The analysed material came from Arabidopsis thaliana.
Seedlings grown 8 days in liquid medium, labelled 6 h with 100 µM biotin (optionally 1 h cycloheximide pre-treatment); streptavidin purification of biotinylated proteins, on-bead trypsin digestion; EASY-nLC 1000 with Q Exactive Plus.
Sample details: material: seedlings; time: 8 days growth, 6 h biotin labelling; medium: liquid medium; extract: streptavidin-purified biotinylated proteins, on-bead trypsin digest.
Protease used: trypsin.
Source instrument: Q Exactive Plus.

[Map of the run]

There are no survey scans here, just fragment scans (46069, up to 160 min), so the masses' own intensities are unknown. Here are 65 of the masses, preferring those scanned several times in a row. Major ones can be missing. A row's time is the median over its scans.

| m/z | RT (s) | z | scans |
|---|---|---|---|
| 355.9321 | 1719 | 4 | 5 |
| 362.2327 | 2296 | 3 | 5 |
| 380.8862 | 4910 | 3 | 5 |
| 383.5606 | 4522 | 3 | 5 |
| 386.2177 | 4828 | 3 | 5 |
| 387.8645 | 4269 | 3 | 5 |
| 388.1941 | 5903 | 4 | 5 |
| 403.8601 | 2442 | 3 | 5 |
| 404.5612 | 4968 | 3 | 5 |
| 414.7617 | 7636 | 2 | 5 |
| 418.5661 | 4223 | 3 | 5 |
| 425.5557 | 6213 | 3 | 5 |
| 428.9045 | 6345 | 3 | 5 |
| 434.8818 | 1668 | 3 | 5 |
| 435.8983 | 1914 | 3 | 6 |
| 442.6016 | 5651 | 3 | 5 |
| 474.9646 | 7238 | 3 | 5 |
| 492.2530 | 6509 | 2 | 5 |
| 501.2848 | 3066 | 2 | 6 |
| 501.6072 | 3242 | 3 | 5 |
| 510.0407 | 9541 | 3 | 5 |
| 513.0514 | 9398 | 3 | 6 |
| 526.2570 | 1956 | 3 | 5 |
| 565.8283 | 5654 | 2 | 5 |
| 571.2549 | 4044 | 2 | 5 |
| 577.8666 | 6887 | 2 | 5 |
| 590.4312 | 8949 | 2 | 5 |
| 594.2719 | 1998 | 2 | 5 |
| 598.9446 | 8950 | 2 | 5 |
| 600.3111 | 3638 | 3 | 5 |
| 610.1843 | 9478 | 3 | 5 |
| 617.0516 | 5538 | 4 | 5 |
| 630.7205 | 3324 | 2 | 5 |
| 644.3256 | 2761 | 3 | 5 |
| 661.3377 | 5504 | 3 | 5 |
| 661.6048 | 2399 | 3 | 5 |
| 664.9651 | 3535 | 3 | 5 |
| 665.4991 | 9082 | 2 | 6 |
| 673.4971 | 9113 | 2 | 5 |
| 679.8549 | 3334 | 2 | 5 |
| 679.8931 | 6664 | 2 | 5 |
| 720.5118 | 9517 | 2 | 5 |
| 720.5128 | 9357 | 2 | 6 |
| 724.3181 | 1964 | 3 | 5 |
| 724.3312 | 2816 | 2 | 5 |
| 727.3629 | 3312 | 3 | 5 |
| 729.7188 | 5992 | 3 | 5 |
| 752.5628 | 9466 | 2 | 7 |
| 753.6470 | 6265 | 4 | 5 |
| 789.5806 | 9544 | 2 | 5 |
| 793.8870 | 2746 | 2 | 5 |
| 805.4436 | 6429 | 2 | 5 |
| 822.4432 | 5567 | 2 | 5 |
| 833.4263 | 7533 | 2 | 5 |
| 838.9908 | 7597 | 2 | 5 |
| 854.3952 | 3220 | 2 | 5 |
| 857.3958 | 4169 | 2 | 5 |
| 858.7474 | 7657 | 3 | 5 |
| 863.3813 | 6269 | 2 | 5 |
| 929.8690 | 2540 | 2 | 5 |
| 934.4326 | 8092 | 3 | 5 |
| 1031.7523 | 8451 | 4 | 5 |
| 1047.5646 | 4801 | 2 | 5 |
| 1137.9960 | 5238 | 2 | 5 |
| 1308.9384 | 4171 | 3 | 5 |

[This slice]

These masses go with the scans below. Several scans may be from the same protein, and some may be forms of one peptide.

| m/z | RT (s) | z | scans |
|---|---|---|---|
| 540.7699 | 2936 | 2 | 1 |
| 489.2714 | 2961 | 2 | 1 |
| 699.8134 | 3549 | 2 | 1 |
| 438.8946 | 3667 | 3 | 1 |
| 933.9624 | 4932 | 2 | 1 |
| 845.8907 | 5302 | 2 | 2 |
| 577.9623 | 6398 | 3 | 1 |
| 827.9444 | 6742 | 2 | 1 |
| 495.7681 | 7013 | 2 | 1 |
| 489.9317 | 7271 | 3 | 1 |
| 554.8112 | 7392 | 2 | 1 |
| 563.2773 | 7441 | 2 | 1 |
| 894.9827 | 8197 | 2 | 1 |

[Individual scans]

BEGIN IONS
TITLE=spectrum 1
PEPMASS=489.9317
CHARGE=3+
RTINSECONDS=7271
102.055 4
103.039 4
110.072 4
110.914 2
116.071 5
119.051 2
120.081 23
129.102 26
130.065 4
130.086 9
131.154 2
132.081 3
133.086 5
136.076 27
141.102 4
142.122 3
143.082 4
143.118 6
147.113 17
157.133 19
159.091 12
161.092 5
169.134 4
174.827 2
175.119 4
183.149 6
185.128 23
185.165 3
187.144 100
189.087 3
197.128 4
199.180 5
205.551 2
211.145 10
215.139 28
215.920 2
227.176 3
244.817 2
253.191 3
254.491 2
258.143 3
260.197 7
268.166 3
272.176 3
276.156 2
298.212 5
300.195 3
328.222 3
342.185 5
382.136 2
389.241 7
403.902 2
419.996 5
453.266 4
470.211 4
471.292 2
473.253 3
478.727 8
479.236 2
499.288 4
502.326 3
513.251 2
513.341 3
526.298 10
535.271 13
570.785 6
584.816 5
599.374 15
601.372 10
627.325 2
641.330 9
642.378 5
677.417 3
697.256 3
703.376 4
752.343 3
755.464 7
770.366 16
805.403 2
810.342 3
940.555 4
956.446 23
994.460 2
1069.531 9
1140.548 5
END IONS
Candidates: {"TLLALWEDHELK": 0.99}
From: Nonsense-mediated mRNA decay factor SMG7-like (SMG7L, Q9FZ99)
Peak annotations: imm(E) 102.055 | imm(H) 110.072 | y1-H2O 129.102 | y1-NH3 130.086 | y1 147.113 | internal-LA-CO 157.133 | imm(W) 159.091 | internal-LA 185.128 | a2 187.144 | b2-H2O 197.128 | internal-LL-CO 199.180 | b2 215.139 | internal-LL 227.176 | y2 260.197 | internal-LLA 298.212 | b3 328.222 | internal-EDH 382.136 | y3 389.241 | y7-NH3++ 470.211 | y7++ 478.727 | y4 526.298 | y8++ 535.271 | y9++ 570.785 | y10++ 627.325 | y5 641.330 | y6 770.366 | y7 956.446 | y8 1069.531
Likely interfering peptide: ITAIKDIIPILEK (3+, m/z 489.64): y2 276.156 | y4 502.326 | y5 599.374 | b6 642.378 | b7 755.464

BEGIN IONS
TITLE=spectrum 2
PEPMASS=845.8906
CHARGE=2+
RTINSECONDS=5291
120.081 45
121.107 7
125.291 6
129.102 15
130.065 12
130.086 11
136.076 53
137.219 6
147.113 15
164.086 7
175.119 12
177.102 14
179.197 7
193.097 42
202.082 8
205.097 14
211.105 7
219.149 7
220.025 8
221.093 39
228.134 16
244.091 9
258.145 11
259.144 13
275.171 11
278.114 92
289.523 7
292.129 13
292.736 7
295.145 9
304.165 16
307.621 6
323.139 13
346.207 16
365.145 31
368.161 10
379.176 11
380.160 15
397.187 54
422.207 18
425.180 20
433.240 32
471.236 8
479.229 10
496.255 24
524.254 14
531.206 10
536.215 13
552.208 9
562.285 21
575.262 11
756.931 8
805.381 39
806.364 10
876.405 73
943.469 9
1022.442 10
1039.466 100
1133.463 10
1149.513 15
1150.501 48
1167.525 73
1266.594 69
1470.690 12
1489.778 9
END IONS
Candidates: {"GYGFVQYANEESAQK": 0.99}
From: Polyadenylate-binding protein 2 (PAB2, P42731)
Peak annotations: imm(F) 120.081 | y1-H2O 129.102 | y1-NH3 130.086 | imm(Y) 136.076 | y1 147.113 | internal-GF-CO 177.102 | a2 193.097 | internal-GF 205.097 | b2 221.093 | internal-VQ 228.134 | internal-NE 244.091 | y2-NH3 258.145 | y2 275.171 | b3 278.114 | internal-QY 292.129 | internal-GFV 304.165 | y3 346.207 | internal-YGF 368.161 | a4 397.187 | b4 425.180 | y4 433.240 | a5 496.255 | b5 524.254 | y5 562.285 | y10-H2O++ 575.262 | y7 805.381 | y8 876.405 | y9-NH3 1022.442 | y9 1039.466 | y10-H2O 1149.513 | y10-NH3 1150.501 | y10 1167.525 | y11 1266.594 | y13 1470.690

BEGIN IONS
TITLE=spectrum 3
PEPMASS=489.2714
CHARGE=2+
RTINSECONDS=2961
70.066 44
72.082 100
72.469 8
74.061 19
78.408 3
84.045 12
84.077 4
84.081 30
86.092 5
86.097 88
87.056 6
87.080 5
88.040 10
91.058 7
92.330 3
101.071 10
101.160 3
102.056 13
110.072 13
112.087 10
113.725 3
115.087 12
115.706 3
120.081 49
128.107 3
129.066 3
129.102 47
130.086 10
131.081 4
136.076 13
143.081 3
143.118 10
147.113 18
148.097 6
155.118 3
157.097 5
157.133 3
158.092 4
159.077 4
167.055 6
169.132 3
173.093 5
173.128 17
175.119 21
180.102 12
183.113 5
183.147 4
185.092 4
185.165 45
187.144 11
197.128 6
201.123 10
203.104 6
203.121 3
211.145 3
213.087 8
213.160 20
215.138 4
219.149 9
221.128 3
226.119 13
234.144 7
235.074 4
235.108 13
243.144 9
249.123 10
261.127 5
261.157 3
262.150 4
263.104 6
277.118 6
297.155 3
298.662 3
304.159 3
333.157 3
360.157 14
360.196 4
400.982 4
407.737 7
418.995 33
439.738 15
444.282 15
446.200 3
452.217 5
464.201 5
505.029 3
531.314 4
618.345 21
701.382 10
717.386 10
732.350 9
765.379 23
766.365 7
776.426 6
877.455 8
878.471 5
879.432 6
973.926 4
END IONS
Candidates: {"VLM(+15.99)SSPLSK": 0.99}
From: Large ribosomal subunit protein uL24y (RPL26B, Q9FJX2)
Peak annotations: imm(P) 70.066 | imm(V) 72.082 | imm(K-NH3) 84.081 | imm(L/I) 86.097 | y1-H2O 129.102 | y1-NH3 130.086 | y1 147.113 | a2 185.165 | b2 213.160 | y2 234.144 | b3 360.196 | y8-CH4SO++ 407.737 | y8++ 439.738 | y4 444.282 | y5 531.314 | y6 618.345 | y7-CH4SO 701.382 | y7 765.379 | y8 878.471

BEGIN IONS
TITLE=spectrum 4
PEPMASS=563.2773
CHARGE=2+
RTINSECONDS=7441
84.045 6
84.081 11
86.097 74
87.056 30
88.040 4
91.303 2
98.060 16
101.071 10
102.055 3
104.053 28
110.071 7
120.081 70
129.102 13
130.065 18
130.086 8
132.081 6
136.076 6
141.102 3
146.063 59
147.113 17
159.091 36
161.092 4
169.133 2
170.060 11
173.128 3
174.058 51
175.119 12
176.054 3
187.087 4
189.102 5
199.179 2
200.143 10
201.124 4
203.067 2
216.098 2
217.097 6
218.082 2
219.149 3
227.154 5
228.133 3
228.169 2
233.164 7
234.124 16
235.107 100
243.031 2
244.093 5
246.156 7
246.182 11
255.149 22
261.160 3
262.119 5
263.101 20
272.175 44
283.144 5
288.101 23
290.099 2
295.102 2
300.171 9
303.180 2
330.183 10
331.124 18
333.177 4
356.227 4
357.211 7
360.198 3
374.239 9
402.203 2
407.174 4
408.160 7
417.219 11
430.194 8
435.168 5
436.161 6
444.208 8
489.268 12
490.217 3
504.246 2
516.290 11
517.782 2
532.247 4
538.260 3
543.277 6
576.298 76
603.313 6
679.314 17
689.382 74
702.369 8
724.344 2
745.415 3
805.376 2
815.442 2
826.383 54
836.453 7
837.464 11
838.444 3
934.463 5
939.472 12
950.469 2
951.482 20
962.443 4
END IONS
Candidates: {"WLFFDNQR": 0.99}
From: Nonsense-mediated mRNA decay factor SMG7-like (SMG7L, Q9FZ99)
Peak annotations: imm(Q-NH3) 84.045 | imm(L/I) 86.097 | imm(N) 87.056 | imm(D) 88.040 | imm(Q) 101.071 | imm(F) 120.081 | imm(W) 159.091 | y1 175.119 | a2 272.175 | b2 300.171 | y2 303.180 | y3 417.219 | y4 532.247 | b4-H2O 576.298 | y5 679.314 | b6-H2O 805.376 | y6 826.383 | y7 939.472

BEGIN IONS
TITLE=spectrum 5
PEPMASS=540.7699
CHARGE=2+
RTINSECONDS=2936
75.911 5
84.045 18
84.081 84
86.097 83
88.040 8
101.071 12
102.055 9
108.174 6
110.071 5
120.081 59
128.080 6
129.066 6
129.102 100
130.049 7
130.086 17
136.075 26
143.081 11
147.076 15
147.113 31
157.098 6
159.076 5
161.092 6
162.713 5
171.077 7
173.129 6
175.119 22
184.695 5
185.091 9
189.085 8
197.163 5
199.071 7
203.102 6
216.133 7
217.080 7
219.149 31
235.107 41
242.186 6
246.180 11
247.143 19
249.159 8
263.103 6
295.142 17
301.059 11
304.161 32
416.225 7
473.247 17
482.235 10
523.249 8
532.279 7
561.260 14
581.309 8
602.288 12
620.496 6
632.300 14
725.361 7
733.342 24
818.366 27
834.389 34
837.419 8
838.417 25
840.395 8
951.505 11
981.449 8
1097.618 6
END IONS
Candidates: {"VFTTAAADER": 0.99}
From: Brefeldin A-inhibited guanine nucleotide-exchange protein 1 (BIG1, F4JSZ5)
Peak annotations: imm(E-H2O) 84.045 | imm(D) 88.040 | imm(E) 102.055 | imm(F) 120.081 | y1 175.119 | a2 219.149 | b2 247.143 | y2 304.161 | y9-H2O++ 482.235 | y5 561.260 | y6 632.300 | y7 733.342 | y8 834.389 | y9 981.449

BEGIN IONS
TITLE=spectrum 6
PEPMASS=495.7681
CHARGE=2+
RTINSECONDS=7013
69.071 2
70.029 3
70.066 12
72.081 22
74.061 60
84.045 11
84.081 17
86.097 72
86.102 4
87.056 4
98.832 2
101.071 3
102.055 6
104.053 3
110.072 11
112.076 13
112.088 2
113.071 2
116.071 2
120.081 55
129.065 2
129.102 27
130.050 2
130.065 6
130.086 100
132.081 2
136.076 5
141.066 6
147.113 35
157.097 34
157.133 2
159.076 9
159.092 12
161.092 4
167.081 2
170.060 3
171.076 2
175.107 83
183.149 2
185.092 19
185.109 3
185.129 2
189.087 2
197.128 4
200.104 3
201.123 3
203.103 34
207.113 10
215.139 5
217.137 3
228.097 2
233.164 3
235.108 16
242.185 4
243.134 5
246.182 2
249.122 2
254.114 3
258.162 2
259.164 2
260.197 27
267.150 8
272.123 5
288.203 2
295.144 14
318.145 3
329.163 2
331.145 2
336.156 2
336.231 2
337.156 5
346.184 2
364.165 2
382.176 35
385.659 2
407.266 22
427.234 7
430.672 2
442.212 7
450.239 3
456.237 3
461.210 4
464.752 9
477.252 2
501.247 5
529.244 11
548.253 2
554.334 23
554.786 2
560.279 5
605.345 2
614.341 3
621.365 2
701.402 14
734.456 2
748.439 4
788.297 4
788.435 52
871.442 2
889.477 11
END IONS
Candidates: {"TTSFFFLK": 0.99}
From: Nonsense-mediated mRNA decay factor SMG7-like (SMG7L, Q9FZ99)
Peak annotations: a1 74.061 | imm(K-NH3) 84.081 | imm(L/I) 86.097 | imm(F) 120.081 | y1-H2O 129.102 | y1-NH3 130.086 | y1 147.113 | internal-TS-CO 161.092 | internal-TS-H2O 171.076 | a2 175.107 | b2-H2O 185.092 | internal-TS 189.087 | b2 203.103 | internal-SF-CO 207.113 | internal-SF 235.108 | y2-H2O 242.185 | y2 260.197 | internal-FF-CO 267.150 | b3-H2O 272.123 | internal-FF 295.144 | internal-TSF-H2O 318.145 | internal-TSF 336.156 | internal-SFF-H2O 364.165 | internal-SFF 382.176 | y3 407.266 | internal-FFF 442.212 | internal-SFFF 529.244 | y4 554.334 | y5 701.402 | y6 788.435 | y7 889.477

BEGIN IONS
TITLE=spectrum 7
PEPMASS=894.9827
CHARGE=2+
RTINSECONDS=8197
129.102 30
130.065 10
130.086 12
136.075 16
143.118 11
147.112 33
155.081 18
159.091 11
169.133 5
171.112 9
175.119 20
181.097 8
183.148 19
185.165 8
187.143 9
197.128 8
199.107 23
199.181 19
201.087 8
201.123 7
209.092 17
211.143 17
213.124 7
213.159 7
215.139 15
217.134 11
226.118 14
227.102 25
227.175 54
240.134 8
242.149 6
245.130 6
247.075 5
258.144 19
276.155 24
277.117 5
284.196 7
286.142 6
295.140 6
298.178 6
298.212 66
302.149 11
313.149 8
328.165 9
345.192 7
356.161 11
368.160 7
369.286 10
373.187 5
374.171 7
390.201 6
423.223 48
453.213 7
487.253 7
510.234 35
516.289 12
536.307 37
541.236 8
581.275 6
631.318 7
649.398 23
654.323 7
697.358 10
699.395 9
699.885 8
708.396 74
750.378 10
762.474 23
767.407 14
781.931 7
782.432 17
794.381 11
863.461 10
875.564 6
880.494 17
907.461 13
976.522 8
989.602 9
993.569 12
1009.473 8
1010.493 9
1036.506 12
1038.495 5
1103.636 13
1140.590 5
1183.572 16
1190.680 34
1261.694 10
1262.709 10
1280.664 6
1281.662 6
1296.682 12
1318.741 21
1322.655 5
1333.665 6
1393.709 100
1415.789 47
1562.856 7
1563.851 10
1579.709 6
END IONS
Candidates: {"EPFPGASNNLLLLFEK": 0.99}
From: Nonsense-mediated mRNA decay factor SMG7-like (SMG7L, Q9FZ99)
Peak annotations: y1-H2O 129.102 | y1-NH3 130.086 | y1 147.112 | internal-PG 155.081 | a2 199.107 | internal-LL-CO 199.181 | b2-H2O 209.092 | internal-PF-CO 217.134 | internal-PGA 226.118 | b2 227.102 | internal-LL 227.175 | internal-PF 245.130 | y2-H2O 258.144 | y2 276.155 | internal-FE 277.117 | internal-FPG 302.149 | internal-PGAS 313.149 | b3-H2O 356.161 | internal-FPGA 373.187 | b3 374.171 | internal-LFE 390.201 | y3 423.223 | b4-H2O 453.213 | b5-H2O 510.234 | y4 536.307 | internal-PGASNN 541.236 | b6-H2O 581.275 | y5 649.398 | y13-H2O++ 699.395 | y13-NH3++ 699.885 | y13++ 708.396 | y6 762.474 | y14++ 781.931 | y7 875.564 | y8 989.602 | b10-H2O 1009.473 | y9 1103.636 | y10 1190.680 | y12 1318.741 | y13 1415.789 | y14 1562.856 | y14 isotope 1563.851

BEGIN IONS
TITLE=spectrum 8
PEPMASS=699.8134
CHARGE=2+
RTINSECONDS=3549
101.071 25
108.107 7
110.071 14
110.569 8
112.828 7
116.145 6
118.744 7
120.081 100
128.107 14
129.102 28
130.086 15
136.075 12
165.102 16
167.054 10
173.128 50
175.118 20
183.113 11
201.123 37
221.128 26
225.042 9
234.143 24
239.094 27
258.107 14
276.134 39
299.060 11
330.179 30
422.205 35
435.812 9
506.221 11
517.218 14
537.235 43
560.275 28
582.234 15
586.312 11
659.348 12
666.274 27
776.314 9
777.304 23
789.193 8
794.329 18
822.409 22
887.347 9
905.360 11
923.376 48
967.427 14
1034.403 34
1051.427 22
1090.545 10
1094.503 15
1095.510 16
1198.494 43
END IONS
Candidates: {"VTFQEQEN(+0.98)GMSK": 0.99}
From: Protein transport protein SEC24 A (SEC24A, Q9SFU0)
Peak annotations: imm(Q) 101.071 | imm(F) 120.081 | y1-H2O 129.102 | y1-NH3 130.086 | a2 173.128 | b2-H2O 183.113 | b2 201.123 | y2 234.143 | internal-QE 258.107 | internal-FQ 276.134 | b3-H2O 330.179 | y4 422.205 | internal-TFQE 506.221 | y9-H2O++ 517.218 | y5 537.235 | y6 666.274 | y7-H2O 776.314 | y7-NH3 777.304 | y7 794.329 | y8-H2O 905.360 | y8 923.376 | y9-NH3 1034.403 | y9 1051.427 | y10 1198.494

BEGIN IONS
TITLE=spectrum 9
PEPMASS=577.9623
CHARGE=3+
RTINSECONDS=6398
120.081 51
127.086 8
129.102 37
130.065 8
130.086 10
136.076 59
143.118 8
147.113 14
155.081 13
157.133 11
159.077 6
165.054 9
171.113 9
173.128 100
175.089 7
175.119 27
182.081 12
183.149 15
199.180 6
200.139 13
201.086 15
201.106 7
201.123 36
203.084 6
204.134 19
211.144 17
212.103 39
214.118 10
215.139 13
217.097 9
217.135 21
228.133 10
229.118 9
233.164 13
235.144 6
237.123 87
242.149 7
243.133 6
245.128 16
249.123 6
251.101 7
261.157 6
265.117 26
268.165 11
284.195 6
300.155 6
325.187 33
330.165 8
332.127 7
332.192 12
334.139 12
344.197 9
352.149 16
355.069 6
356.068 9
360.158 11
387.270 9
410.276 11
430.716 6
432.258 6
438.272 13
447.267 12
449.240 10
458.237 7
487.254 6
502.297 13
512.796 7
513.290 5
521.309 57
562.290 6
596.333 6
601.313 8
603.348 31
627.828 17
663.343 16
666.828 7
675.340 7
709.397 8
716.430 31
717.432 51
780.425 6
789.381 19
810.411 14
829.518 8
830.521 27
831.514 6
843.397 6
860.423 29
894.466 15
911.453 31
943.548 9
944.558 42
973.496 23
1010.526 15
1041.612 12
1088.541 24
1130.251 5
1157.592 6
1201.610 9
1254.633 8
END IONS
Candidates: {"TYVNPFVTFTDSGRK": 0.99}
From: Protein transport protein SEC24 A (SEC24A, Q9SFU0)
Peak annotations: imm(F) 120.081 | y1-H2O 129.102 | y1-NH3 130.086 | imm(Y) 136.076 | y1 147.113 | a2 237.123 | b2 265.117 | internal-PFV 344.197 | y4 447.267 | internal-VTFT 449.240 | internal-VNPF 458.237 | y5 562.290 | y11++ 627.828 | y6 663.343 | y7 810.411 | y8 911.453 | y9 1010.526 | y10 1157.592 | y11 1254.633
Likely interfering peptide: LPNILTGLQGK (2+, m/z 577.35): y2 204.134 | b2 211.144 | b3 325.187 | y3 332.192 | b4 438.272 | y5 502.297 | y6 603.348 | y7 716.430 | y8 829.518

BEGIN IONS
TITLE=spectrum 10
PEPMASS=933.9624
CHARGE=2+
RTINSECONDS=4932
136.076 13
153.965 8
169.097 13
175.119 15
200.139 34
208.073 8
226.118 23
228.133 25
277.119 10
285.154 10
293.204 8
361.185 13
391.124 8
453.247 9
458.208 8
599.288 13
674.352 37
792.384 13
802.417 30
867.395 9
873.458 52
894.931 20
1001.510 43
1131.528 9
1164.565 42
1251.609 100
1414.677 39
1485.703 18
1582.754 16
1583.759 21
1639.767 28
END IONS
Candidates: {"NLGPAYSYQAQGTNNLR": 0.99}
From: Nonsense-mediated mRNA decay factor SMG7-like (SMG7L, Q9FZ99)
Peak annotations: imm(Y) 136.076 | internal-PA 169.097 | y1 175.119 | a2 200.139 | internal-GPA 226.118 | b2 228.133 | b3 285.154 | b5 453.247 | b6-NH3 599.288 | y6 674.352 | y7 802.417 | y8 873.458 | y9 1001.510 | y10 1164.565 | y11 1251.609 | y12 1414.677 | y13 1485.703 | y14 1582.754 | y14 isotope 1583.759 | y15 1639.767

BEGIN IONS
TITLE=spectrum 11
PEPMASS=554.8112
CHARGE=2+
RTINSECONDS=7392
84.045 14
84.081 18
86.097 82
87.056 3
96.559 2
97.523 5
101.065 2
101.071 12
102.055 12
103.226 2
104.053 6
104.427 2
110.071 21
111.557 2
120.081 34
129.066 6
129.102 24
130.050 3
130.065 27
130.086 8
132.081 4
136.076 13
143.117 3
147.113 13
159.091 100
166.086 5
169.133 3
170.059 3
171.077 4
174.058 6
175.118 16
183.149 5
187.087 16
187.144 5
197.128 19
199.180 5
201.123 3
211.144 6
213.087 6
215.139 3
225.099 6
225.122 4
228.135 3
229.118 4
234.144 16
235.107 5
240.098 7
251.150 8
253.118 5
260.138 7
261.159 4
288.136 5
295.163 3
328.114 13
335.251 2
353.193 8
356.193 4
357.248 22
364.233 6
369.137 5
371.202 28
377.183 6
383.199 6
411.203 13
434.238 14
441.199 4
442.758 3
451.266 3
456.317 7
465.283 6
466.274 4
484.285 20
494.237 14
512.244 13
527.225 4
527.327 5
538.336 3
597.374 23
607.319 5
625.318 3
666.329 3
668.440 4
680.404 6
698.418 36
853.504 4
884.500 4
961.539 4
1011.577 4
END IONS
Candidates: {"(-17.03)-QLWTLIHSK": 0.99}
From: Nonsense-mediated mRNA decay factor SMG7-like (SMG7L, Q9FZ99)
Peak annotations: a1 84.045 | imm(K-NH3) 84.081 | imm(L/I) 86.097 | imm(Q) 101.071 | imm(H) 110.071 | y1-H2O 129.102 | y1-NH3 130.086 | y1 147.113 | imm(W) 159.091 | internal-TL-CO 187.144 | a2 197.128 | internal-TL 215.139 | internal-HS 225.099 | b2 225.122 | y2 234.144 | internal-IH 251.150 | internal-WT-CO 260.138 | internal-WT 288.136 | y3-H2O 353.193 | internal-LIH 364.233 | y3 371.202 | b3 411.203 | y7-NH3++ 434.238 | y7++ 442.758 | internal-LIHS 451.266 | internal-TLIH 465.283 | y4-H2O 466.274 | y4 484.285 | b4-H2O 494.237 | b4 512.244 | y5 597.374 | b5-H2O 607.319 | y6-H2O 680.404 | y6 698.418 | y7 884.500

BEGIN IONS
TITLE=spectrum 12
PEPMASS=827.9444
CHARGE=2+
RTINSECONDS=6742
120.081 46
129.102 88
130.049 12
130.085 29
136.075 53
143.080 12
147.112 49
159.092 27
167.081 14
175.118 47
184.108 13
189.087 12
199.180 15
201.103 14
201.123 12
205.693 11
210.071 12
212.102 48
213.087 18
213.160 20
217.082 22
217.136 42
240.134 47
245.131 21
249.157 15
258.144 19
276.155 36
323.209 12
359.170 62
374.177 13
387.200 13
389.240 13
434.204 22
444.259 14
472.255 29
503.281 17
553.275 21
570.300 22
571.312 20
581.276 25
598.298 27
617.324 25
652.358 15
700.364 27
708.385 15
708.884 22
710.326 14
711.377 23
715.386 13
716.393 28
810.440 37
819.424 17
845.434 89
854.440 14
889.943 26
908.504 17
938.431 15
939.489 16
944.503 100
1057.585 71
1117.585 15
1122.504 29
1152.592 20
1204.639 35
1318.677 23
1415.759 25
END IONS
Candidates: {"(-17.03)-QKPNFLVEVNNIEK": 0.99}
From: Nonsense-mediated mRNA decay factor SMG7-like (SMG7L, Q9FZ99)
Peak annotations: imm(F) 120.081 | y1-H2O 129.102 | y1-NH3 130.085 | y1 147.112 | internal-PN-CO 184.108 | internal-PN 212.102 | internal-LV 213.160 | b2 240.134 | y2-H2O 258.144 | y2 276.155 | internal-PNF 359.170 | y3 389.240 | b4-NH3 434.204 | internal-PNFL 472.255 | y4 503.281 | a5 570.300 | b5-NH3 581.276 | b5 598.298 | y5 617.324 | internal-PNFLVE 700.364 | y12++ 708.385 | y12++ isotope 708.884 | b6 711.377 | y6 716.393 | b7 810.440 | p-NH3++ 819.424 | y7 845.434 | b8 939.489 | y8 944.503 | y9 1057.585 | b10 1152.592 | y10 1204.639 | y11 1318.677 | y12 1415.759

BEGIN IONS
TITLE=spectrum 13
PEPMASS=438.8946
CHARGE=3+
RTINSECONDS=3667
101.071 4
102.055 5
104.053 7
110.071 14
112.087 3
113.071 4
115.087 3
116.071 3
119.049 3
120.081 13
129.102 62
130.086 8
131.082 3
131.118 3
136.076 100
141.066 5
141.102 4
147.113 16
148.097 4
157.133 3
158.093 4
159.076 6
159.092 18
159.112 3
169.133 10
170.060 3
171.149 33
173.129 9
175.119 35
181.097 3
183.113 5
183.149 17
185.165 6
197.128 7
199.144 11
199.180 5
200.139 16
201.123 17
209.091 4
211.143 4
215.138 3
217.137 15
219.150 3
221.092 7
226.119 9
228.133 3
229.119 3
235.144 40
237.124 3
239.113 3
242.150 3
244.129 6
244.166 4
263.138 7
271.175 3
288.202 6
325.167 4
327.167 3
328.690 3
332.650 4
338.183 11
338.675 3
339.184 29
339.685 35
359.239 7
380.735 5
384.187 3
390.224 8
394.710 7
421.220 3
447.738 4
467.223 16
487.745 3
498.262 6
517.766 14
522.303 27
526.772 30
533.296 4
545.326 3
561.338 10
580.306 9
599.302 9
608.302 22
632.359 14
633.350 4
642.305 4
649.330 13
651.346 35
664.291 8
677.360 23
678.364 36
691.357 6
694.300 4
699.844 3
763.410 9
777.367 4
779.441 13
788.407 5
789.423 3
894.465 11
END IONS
Candidates: {"VYGTDKEYALR": 0.99}
From: Protein transport protein SEC24 A (SEC24A, Q9SFU0)
Peak annotations: imm(E) 102.055 | imm(R-NH3) 112.087 | imm(Y) 136.076 | y1-NH3 158.093 | y1 175.119 | a2 235.144 | b2 263.138 | y2-NH3 271.175 | y2 288.202 | y3 359.239 | y6++ 390.224 | y7++ 447.738 | y8++ 498.262 | y9-H2O++ 517.766 | y4 522.303 | y9++ 526.772 | y10-H2O++ 599.302 | y10++ 608.302 | y5 651.346 | y6 779.441 | y7 894.465

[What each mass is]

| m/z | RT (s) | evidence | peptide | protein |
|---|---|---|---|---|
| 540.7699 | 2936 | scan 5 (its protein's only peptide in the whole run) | VFTTAAADER | BIG1 (rests on one peptide) |
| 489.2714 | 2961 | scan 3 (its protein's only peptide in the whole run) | VLM(+15.99)SSPLSK | RPL26B (rests on one peptide) |
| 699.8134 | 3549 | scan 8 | VTFQEQEN(+0.98)GMSK | SEC24A |
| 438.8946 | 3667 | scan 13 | VYGTDKEYALR | SEC24A |
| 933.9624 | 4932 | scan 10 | NLGPAYSYQAQGTNNLR | SMG7L |
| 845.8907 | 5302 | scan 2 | GYGFVQYANEESAQK | PAB2 |
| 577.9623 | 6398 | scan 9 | TYVNPFVTFTDSGRK | SEC24A |
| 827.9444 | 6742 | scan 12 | (-17.03)-QKPNFLVEVNNIEK | SMG7L |
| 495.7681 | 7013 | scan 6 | TTSFFFLK | SMG7L |
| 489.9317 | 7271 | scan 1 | TLLALWEDHELK | SMG7L |
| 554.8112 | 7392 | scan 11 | (-17.03)-QLWTLIHSK | SMG7L |
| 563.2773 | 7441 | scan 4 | WLFFDNQR | SMG7L |
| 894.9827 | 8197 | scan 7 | EPFPGASNNLLLLFEK | SMG7L |

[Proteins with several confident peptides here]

- Scans 1, 4, 6, 7, 10, 11 and 12: 7 peptides of Nonsense-mediated mRNA decay factor SMG7-like (SMG7L, Q9FZ99). These scans cover residues 10-32, 210-225, 277-284, 451-462, 515-522 and 773-789 of its 880 residues.
- Scans 8, 9 and 13: 3 peptides of Protein transport protein SEC24 A (SEC24A, Q9SFU0). These scans cover residues 376-390, 600-610 and 963-974 of its 1038 residues.